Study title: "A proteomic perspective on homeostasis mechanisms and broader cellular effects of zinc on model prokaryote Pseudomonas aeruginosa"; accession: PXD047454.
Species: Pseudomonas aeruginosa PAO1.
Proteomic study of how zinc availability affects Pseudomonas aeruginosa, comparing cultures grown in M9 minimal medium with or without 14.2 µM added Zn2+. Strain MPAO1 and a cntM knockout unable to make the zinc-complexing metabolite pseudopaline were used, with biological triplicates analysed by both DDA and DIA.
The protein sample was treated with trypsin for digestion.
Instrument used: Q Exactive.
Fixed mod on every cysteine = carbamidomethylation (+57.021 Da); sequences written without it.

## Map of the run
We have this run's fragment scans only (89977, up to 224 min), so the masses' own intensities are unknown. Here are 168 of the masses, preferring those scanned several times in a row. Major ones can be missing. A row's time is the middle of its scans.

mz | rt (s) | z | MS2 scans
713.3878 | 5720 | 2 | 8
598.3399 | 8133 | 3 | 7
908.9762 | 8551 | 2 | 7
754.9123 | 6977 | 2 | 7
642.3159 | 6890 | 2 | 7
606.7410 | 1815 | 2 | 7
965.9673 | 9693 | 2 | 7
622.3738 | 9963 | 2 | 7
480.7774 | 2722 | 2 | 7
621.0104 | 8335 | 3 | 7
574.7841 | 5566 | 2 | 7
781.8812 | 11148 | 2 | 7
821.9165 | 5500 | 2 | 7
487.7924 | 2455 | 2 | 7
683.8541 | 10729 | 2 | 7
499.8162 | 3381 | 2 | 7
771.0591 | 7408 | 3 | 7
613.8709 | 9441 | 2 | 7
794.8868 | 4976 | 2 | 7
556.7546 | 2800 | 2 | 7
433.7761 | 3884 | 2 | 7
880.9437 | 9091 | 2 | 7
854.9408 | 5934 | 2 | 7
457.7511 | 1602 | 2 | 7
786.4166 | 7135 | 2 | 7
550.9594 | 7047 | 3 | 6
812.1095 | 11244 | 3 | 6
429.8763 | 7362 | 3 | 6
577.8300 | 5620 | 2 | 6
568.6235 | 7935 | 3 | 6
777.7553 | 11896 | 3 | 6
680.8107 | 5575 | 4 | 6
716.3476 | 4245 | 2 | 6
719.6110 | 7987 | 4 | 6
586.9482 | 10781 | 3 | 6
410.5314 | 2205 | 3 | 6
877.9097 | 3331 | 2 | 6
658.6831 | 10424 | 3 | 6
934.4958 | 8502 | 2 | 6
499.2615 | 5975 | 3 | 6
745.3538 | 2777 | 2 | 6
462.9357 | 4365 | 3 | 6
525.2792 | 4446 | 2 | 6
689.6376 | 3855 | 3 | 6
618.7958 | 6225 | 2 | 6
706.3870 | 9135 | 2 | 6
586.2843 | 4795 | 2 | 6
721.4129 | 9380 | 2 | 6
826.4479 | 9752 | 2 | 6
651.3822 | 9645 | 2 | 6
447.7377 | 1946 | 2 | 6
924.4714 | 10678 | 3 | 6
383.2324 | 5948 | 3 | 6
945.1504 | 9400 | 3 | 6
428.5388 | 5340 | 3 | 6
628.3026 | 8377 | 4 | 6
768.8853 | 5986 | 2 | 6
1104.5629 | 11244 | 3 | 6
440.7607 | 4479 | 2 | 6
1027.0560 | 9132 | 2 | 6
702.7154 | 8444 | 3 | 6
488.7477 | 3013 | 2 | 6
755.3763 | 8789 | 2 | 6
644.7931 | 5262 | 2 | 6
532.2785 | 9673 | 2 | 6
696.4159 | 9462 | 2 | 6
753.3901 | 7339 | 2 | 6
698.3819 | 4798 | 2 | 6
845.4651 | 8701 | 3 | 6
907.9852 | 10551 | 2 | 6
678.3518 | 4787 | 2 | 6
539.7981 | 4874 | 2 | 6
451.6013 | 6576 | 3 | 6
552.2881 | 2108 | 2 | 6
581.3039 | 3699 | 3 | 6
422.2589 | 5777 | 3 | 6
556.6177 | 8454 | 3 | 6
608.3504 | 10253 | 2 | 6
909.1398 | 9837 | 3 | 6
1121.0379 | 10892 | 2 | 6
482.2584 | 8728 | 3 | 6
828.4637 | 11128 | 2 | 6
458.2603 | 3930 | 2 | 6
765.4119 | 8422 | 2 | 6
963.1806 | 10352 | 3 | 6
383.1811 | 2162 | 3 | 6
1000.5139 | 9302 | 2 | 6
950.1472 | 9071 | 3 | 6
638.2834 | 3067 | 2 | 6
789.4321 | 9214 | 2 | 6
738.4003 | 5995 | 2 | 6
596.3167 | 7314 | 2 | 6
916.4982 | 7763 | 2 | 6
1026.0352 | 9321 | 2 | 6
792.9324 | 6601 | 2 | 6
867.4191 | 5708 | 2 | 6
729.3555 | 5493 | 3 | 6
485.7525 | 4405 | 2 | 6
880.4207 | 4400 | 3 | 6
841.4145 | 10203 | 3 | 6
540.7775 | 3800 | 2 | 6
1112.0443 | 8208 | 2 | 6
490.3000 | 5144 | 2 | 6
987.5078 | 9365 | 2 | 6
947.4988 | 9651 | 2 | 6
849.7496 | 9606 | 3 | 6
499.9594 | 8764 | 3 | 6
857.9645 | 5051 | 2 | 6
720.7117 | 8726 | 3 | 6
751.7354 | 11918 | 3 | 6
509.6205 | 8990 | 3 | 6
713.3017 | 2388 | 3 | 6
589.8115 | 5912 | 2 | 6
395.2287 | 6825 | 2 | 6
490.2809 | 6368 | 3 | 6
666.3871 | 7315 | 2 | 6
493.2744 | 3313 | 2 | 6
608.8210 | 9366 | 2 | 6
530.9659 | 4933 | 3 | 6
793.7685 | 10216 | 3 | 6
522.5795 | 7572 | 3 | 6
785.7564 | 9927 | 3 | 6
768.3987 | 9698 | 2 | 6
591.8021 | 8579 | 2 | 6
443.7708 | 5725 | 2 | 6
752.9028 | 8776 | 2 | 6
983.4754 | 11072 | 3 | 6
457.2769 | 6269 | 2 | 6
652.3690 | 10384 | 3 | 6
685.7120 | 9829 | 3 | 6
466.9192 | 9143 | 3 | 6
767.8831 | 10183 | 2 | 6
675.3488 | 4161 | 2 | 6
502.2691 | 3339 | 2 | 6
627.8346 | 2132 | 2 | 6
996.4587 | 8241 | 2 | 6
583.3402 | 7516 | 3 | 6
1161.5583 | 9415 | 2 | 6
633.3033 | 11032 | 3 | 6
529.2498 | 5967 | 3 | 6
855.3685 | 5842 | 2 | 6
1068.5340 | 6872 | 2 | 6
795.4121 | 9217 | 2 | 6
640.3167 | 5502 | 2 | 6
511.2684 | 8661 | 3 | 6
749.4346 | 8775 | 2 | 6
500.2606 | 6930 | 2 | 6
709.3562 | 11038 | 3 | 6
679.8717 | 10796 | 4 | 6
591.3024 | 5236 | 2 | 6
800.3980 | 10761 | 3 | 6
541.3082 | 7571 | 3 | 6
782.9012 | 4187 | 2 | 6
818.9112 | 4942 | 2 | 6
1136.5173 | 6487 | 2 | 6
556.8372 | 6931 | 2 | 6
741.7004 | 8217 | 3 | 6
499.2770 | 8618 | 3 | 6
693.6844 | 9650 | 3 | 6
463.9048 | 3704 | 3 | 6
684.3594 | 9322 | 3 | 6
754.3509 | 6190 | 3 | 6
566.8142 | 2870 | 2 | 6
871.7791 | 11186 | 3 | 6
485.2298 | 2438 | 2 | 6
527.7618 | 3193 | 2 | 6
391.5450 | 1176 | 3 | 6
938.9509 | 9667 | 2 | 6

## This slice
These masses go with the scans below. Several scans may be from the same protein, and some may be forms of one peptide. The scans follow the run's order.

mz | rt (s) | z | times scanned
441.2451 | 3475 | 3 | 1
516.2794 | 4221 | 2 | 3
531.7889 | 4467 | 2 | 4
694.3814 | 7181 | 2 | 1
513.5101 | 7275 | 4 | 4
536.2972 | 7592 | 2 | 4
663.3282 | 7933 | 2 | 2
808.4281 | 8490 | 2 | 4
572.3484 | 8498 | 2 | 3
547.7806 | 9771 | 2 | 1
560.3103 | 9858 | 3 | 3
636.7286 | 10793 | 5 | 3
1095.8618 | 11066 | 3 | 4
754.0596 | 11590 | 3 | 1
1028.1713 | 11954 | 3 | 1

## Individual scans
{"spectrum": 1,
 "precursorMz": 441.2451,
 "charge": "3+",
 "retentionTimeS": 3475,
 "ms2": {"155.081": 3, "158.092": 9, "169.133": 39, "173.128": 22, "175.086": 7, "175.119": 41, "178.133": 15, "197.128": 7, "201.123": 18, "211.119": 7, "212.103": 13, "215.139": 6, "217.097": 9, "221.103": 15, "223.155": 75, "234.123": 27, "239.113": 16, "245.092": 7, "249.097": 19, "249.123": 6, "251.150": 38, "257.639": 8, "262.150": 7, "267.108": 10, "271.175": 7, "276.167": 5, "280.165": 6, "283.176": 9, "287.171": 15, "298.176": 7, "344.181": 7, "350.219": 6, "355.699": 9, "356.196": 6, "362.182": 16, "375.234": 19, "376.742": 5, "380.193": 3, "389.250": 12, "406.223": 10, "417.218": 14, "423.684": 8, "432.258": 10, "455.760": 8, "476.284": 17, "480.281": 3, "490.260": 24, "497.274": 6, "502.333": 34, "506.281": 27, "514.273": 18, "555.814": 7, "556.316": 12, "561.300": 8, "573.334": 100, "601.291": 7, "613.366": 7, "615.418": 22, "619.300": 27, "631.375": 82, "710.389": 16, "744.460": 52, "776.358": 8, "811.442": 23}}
Candidate sequences: {"GGPVTVTHPSITR": "confident, 99%"}
From: Nucleotide sugar epimerase/dehydratase WbpM (wbpM, Q9HZ86)
Fragment annotation:
573.334	y5
175.119	y1
506.281	y9(2+)
811.442	y7
476.284	y4
710.389	y6
287.171	y5(2+)
212.103	b3
389.250	y3
556.316	y5-NH3
406.223	y7(2+)
158.092	y1-NH3
355.699	y6(2+)
455.760	y8(2+)
298.176	int(PVT)
555.814	y10(2+)
497.274	y9-H2O(2+)
280.165	int(PVT-H2O)
276.167	y2

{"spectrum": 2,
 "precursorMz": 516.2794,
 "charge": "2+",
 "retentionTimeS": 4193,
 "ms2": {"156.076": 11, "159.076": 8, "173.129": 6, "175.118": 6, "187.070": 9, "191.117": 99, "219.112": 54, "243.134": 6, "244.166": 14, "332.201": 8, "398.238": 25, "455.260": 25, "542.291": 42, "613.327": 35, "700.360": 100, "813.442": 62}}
Candidate sequences: {"AFLSASGPGPK": "tentative, 50%", "AFISASGPGPK": "tentative, 50%"}
From: HTH-type transcriptional regulator PtxS (ptxS, G3XD97)
Fragment annotation, assuming the first:
700.360	y8
191.117	a2
813.442	y9
219.112	b2
542.291	y6
613.327	y7
398.238	y4
455.260	y5
244.166	y2
159.076	int(SA)

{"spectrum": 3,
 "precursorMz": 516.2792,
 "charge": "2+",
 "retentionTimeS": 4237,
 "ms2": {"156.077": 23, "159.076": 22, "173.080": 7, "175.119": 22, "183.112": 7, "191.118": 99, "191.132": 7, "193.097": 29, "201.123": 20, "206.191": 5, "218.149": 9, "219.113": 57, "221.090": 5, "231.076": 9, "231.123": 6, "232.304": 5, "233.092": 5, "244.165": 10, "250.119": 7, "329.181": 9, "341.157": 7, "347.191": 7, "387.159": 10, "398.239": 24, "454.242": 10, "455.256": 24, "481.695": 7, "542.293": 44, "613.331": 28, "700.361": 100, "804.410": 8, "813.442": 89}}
Candidate sequences: {"AFLSASGPGPK": "tentative, 50%", "AFISASGPGPK": "tentative, 50%"}
From: HTH-type transcriptional regulator PtxS (ptxS, G3XD97)
Fragment annotation, assuming the first:
700.361	y8
191.118	a2
813.442	y9
219.113	b2
542.293	y6
613.331	y7
455.256	y5
398.239	y4
159.076	int(SA)
201.123	int(LS)
244.165	y2
183.112	int(LS-H2O)

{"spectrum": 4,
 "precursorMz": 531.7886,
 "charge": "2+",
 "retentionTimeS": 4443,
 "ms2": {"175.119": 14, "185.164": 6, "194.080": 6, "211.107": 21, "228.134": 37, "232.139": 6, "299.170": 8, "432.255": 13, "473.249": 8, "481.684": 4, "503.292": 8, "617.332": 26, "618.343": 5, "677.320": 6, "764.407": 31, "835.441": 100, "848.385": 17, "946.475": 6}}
Candidate sequences: {"VQAFNASIGR": "confident, 99%"}
From: HTH-type transcriptional regulator PtxS (ptxS, G3XD97)
Fragment annotation:
835.441	y8
228.134	b2
764.407	y7
617.332	y6
211.107	b2-NH3
175.119	y1
432.255	y4
299.170	b3
473.249	y9-H2O(2+)
503.292	y5
946.475	y9-NH3
232.139	y2

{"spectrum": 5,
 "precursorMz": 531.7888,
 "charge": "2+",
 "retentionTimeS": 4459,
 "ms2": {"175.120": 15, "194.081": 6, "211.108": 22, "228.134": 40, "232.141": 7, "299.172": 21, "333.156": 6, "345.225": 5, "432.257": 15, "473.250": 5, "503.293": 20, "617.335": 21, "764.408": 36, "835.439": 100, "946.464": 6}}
The same precursor as scan 4 and at about the same time. Recurring here: that scan's b3, y1, y2, y4, y5, y6, y7 and y8.
Candidate sequences: {"VQAFNASIGR": "confident, 99%"}
From: HTH-type transcriptional regulator PtxS (ptxS, G3XD97)
Fragment annotation:
835.439	y8
228.134	b2
764.408	y7
211.108	b2-NH3
617.335	y6
299.172	b3
503.293	y5
175.120	y1
432.257	y4
232.141	y2
946.464	y9-NH3
333.156	int(AFN)
473.250	y9-H2O(2+)
345.225	y3

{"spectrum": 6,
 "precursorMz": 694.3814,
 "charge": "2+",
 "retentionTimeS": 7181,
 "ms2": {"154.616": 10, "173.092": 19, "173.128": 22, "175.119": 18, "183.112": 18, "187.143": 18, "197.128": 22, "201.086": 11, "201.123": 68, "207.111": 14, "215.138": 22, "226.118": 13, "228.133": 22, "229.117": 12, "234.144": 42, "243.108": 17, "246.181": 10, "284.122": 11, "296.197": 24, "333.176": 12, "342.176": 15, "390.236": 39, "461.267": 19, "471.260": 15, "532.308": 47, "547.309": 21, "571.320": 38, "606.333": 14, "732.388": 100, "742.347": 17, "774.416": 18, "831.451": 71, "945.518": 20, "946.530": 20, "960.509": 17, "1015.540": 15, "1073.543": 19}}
Candidate sequences: {"VTINQVAEAAGVSK isolated at M+1": "confident, 98%"}
From: HTH-type transcriptional regulator PtxS (ptxS, G3XD97)
Fragment annotation:
732.388	y8
831.451	y9
201.123	b2
532.308	y6
234.144	y2
390.236	y4
296.197	b3-H2O
173.128	a2
228.133	int(IN)
197.128	int(TI-H2O)
215.138	int(TI)
1073.543	y11
173.092	int(AE-CO)
461.267	y5
187.143	int(TI-CO)
183.112	b2-H2O
243.108	int(NQ)
342.176	int(NQV)
471.260	y10-H2O(2+)
201.086	int(AE)

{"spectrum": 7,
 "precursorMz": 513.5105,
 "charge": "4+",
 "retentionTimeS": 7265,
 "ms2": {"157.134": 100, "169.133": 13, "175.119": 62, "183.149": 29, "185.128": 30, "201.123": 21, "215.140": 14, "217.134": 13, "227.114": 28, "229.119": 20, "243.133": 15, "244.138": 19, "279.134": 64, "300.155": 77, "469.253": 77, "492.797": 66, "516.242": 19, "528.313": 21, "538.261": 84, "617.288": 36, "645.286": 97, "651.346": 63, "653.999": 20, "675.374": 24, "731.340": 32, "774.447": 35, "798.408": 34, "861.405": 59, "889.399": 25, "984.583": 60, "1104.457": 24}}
Candidate sequences: not identified

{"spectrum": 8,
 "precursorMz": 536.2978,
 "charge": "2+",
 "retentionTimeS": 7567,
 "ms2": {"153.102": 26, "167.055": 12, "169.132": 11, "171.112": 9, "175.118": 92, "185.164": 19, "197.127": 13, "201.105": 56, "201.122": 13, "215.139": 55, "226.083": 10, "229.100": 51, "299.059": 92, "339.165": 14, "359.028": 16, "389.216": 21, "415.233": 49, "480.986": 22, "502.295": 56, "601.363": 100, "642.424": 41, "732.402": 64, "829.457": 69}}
Candidate sequences: {"ELPMVLVDR": "confident, 99%"}
From: HTH-type transcriptional regulator PtxS (ptxS, G3XD97)
Fragment annotation:
601.363	y5
175.118	y1
829.457	y7
732.402	y6
201.105	int(PM-CO)
502.295	y4
215.139	a2
229.100	int(PM)
415.233	y7(2+)
389.216	y3

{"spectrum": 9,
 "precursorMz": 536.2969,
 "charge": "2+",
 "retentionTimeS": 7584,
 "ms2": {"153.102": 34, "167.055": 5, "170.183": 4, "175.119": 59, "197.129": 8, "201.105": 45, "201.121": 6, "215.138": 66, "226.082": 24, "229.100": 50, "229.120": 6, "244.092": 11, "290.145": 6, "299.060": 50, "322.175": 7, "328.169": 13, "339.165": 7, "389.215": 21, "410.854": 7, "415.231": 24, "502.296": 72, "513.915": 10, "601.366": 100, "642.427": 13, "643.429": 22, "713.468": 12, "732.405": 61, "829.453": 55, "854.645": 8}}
Same precursor as scan 8 and at about the same time. Shared peaks include that scan's y1, y3, y4, y5, y6, y7 and y7(2+).
Candidate sequences: {"ELPMVLVDR": "confident, 99%"}
From: HTH-type transcriptional regulator PtxS (ptxS, G3XD97)
Fragment annotation:
601.366	y5
502.296	y4
215.138	a2
732.405	y6
175.119	y1
829.453	y7
229.100	int(PM)
201.105	int(PM-CO)
415.231	y7(2+)
389.215	y3
328.169	int(PMV)
322.175	b3-H2O
290.145	y2

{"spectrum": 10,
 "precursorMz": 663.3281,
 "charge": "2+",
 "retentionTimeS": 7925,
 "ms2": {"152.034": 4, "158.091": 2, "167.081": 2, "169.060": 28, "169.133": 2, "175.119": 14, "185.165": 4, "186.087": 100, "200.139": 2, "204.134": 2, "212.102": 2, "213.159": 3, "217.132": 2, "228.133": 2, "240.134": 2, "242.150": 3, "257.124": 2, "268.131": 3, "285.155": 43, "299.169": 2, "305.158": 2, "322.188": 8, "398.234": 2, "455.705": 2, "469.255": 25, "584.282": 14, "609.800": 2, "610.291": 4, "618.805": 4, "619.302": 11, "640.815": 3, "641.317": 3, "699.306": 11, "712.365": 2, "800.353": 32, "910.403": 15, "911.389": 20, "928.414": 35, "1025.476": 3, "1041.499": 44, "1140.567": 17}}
Candidate sequences: {"GQVLQTDDFFR": "confident, 99%"}
From: HTH-type transcriptional regulator PtxS (ptxS, G3XD97)
Fragment annotation:
186.087	b2
1041.499	y8
285.155	b3
928.414	y7
800.353	y6
169.060	b2-NH3
469.255	y3
911.389	y7-NH3
1140.567	y9
910.403	y7-H2O
584.282	y4
175.119	y1
699.306	y5
322.188	y2
185.165	int(VL-CO)
242.150	int(LQ)
213.159	int(VL)
268.131	b3-NH3
455.705	y7-H2O(2+)
398.234	b4
200.139	int(QV-CO)
305.158	y2-NH3
158.091	a2
228.133	int(QV)

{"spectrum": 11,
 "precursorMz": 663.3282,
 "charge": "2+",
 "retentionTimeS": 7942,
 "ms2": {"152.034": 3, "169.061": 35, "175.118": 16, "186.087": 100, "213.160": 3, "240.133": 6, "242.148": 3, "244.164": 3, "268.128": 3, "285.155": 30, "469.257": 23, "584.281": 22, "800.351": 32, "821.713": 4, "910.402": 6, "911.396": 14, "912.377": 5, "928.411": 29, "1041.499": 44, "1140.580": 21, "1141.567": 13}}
Same precursor as scan 10 and at about the same time. The peaks in common include that scan's b3, y1, y3, y4, y6, y7, y8 and y9.
Candidate sequences: {"GQVLQTDDFFR": "confident, 99%"}
From: HTH-type transcriptional regulator PtxS (ptxS, G3XD97)
Fragment annotation:
186.087	b2
1041.499	y8
169.061	b2-NH3
800.351	y6
285.155	b3
928.411	y7
469.257	y3
584.281	y4
1140.580	y9
175.118	y1
911.396	y7-NH3
910.402	y7-H2O
242.148	int(LQ)
268.128	b3-NH3
213.160	int(VL)

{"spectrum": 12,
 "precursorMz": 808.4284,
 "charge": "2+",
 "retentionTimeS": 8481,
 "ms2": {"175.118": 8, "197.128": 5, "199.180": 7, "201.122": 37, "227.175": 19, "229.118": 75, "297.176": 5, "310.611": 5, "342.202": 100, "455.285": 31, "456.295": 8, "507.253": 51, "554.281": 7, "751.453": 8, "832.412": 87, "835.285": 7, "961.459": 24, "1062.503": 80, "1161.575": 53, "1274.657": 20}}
Candidate sequences: {"DILLVTEPLDGTSSR": "confident, 99%"}
From: HTH-type transcriptional regulator PtxS (ptxS, G3XD97)
Fragment annotation:
342.202	b3
832.412	y8
1062.503	y10
229.118	b2
1161.575	y11
507.253	y5
201.122	a2
455.285	b4
961.459	y9
1274.657	y12
227.175	int(IL)
175.118	y1
199.180	int(IL-CO)

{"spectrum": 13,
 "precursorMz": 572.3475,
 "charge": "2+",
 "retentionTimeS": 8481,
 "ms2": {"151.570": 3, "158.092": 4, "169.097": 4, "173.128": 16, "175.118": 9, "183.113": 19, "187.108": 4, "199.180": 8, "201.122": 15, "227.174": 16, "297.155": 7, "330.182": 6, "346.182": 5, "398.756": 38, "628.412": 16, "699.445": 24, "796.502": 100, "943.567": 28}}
Candidate sequences: {"VTFPAQLIVR": "confident, 99%"}
From: HTH-type transcriptional regulator PtxS (ptxS, G3XD97)
Fragment annotation:
796.502	y7
398.756	y7(2+)
943.567	y8
699.445	y6
183.113	b2-H2O
173.128	a2
628.412	y5
227.174	int(LI)
201.122	b2
175.118	y1
199.180	int(LI-CO)
297.155	int(PAQ)
330.182	b3-H2O
158.092	y1-NH3
169.097	int(PA)

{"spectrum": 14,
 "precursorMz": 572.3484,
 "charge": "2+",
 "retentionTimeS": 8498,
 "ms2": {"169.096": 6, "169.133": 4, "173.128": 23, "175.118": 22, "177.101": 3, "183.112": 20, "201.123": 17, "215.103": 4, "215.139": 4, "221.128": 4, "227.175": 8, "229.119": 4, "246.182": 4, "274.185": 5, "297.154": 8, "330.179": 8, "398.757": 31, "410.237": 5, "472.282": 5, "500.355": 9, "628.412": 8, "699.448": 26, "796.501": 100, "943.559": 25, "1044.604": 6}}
The same precursor as scan 13 and at about the same time. Recurring here: that scan's b2, y1, y5, y6, y7, y7(2+) and y8.
Candidate sequences: {"VTFPAQLIVR": "confident, 99%"}
From: HTH-type transcriptional regulator PtxS (ptxS, G3XD97)
Fragment annotation:
796.501	y7
398.757	y7(2+)
699.448	y6
943.559	y8
173.128	a2
175.118	y1
183.112	b2-H2O
201.123	b2
500.355	y4
297.154	int(PAQ)
628.412	y5
227.175	int(LI)
330.179	b3-H2O
1044.604	y9
169.096	int(PA)
410.237	int(PAQL)
472.282	y8(2+)
274.185	y2

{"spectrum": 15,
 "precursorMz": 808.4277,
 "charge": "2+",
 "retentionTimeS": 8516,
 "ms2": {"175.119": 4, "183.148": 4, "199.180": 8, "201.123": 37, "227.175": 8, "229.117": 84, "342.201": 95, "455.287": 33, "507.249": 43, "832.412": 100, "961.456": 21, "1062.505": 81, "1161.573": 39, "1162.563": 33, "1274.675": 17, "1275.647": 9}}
The same precursor as scan 12. Recurring here: that scan's b4, y1, y5, y8, y9, y10, y11 and y12.
Candidate sequences: {"DILLVTEPLDGTSSR": "confident, 99%"}
From: HTH-type transcriptional regulator PtxS (ptxS, G3XD97)
Fragment annotation:
832.412	y8
342.201	b3
229.117	b2
1062.505	y10
507.249	y5
1161.573	y11
201.123	a2
455.287	b4
961.456	y9
1274.675	y12
199.180	int(IL-CO)
227.175	int(IL)
175.119	y1

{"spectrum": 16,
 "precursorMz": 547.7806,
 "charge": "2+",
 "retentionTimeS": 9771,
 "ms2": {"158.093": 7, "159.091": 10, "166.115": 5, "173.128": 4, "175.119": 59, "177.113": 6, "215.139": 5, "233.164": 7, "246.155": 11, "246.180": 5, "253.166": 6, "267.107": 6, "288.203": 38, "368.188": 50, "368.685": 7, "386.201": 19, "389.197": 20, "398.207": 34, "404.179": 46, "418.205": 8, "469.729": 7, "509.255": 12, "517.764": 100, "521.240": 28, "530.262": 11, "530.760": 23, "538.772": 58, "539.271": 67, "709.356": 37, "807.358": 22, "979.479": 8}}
Candidate sequences: no reliable match

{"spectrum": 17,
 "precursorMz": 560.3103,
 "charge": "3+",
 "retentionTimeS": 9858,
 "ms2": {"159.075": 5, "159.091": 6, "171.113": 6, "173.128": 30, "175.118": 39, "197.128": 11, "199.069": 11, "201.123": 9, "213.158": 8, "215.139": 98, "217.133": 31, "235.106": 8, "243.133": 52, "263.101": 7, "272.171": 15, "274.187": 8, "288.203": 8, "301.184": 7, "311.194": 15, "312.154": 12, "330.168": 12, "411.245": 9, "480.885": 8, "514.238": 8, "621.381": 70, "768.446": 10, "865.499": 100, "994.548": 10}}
Candidate sequences: {"EILESLEPFPLHVR": "confident, 99%"}
From: Nucleotide sugar epimerase/dehydratase WbpM (wbpM, Q9HZ86)
Fragment annotation:
865.499	y7
215.139	a2
621.381	y5
243.133	b2
175.118	y1
173.128	int(SL-CO)
311.194	y5(2+)
994.548	y8
768.446	y6
201.123	int(SL)
411.245	y3
274.187	y2

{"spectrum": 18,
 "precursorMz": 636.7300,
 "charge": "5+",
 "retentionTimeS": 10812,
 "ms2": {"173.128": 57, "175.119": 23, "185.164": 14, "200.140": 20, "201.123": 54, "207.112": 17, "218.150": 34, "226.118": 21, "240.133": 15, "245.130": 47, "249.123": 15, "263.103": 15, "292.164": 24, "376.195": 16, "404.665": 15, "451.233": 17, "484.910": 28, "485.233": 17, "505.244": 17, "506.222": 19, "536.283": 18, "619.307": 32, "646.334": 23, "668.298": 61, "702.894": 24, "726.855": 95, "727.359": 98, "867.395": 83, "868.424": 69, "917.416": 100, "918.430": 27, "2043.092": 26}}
Candidate sequences: unidentified

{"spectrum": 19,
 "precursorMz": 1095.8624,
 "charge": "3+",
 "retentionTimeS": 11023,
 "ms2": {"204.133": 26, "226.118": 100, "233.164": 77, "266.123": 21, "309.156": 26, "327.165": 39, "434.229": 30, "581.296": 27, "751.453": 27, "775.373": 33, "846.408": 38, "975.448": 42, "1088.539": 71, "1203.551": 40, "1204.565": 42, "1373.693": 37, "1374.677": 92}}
Candidate sequences: unidentified
Seems to contain ions of: LFPQTATGFQLQSSEFEGLDLEAGHFTEGK (3+, m/z 1095.52): y2 204.133, y5 581.296, y7 775.373, y8 846.408, y9 975.448, y10 1088.539

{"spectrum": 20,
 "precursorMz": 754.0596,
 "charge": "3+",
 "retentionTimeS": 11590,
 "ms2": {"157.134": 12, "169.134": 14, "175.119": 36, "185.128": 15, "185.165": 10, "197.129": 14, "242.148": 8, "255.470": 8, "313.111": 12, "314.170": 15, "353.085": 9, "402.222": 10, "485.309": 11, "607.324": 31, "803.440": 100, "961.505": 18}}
Candidate sequences: {"LAEMVLQALSNESAPVLFGDR": "fairly confident, 90%"}
From: Nucleotide sugar epimerase/dehydratase WbpM (wbpM, Q9HZ86)
Fragment annotation:
803.440	y7
175.119	y1
607.324	y5
961.505	y9
185.128	b2
314.170	b3
197.129	int(PV)
169.134	int(PV-CO)
157.134	a2
402.222	y7(2+)
242.148	int(LQ)

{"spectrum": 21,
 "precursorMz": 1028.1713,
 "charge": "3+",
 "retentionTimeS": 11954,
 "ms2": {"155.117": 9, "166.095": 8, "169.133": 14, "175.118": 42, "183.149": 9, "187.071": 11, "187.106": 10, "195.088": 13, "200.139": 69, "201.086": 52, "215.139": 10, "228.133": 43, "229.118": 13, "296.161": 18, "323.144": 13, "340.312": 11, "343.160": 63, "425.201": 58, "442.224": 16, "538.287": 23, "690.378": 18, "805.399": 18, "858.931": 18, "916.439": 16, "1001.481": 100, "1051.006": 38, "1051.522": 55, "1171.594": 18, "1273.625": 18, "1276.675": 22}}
Candidate sequences: {"(-17.03)-QLAELDTDLVGLDNADAVEQALDHLQHR": "fairly confident, 90%"}
From: HTH-type transcriptional regulator PtxS (ptxS, G3XD97)
Fragment annotation:
1001.481	y18(2+)
343.160	int(LDN)
425.201	b4
201.086	int(AE)
175.118	y1
1051.006	y19(2+)
538.287	b5
296.161	b3
858.931	y15(2+)
690.378	y5
805.399	y6
916.439	y16(2+)
229.118	int(LD)
187.071	int(AD)

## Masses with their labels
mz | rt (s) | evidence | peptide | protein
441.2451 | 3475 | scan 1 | GGPVTVTHPSITR | wbpM
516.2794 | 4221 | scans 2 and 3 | AFLSASGPGPK (I or L uncertain) | ptxS
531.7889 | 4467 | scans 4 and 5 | VQAFNASIGR | ptxS
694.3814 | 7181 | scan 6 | VTINQVAEAAGVSK isolated at M+1 | ptxS
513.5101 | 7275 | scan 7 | unassigned | -
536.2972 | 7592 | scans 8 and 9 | ELPMVLVDR | ptxS
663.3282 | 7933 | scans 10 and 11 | GQVLQTDDFFR | ptxS
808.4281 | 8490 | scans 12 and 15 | DILLVTEPLDGTSSR | ptxS
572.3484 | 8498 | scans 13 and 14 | VTFPAQLIVR | ptxS
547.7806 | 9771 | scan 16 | unassigned | -
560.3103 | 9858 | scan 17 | EILESLEPFPLHVR | wbpM
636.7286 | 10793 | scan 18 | unassigned | -
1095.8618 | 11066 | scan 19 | unassigned | -
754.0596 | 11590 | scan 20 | LAEMVLQALSNESAPVLFGDR | wbpM
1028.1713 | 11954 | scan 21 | (-17.03)-QLAELDTDLVGLDNADAVEQALDHLQHR | ptxS

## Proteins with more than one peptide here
- Scans 1, 17 and 20: 3 peptides of Nucleotide sugar epimerase/dehydratase WbpM (wbpM, Q9HZ86). These scans cover residues 240-253, 444-464 and 501-513 of its 665 residues.
- Scans 2, 3, 4, 5, 6, 8, 9, 10, 11, 12, 13, 14, 15 and 21: 8 peptides of HTH-type transcriptional regulator PtxS (ptxS, G3XD97). These scans cover residues 12-25, 148-184, 188-202, 206-215, 221-231, 236-246 and 324-333 of its 340 residues.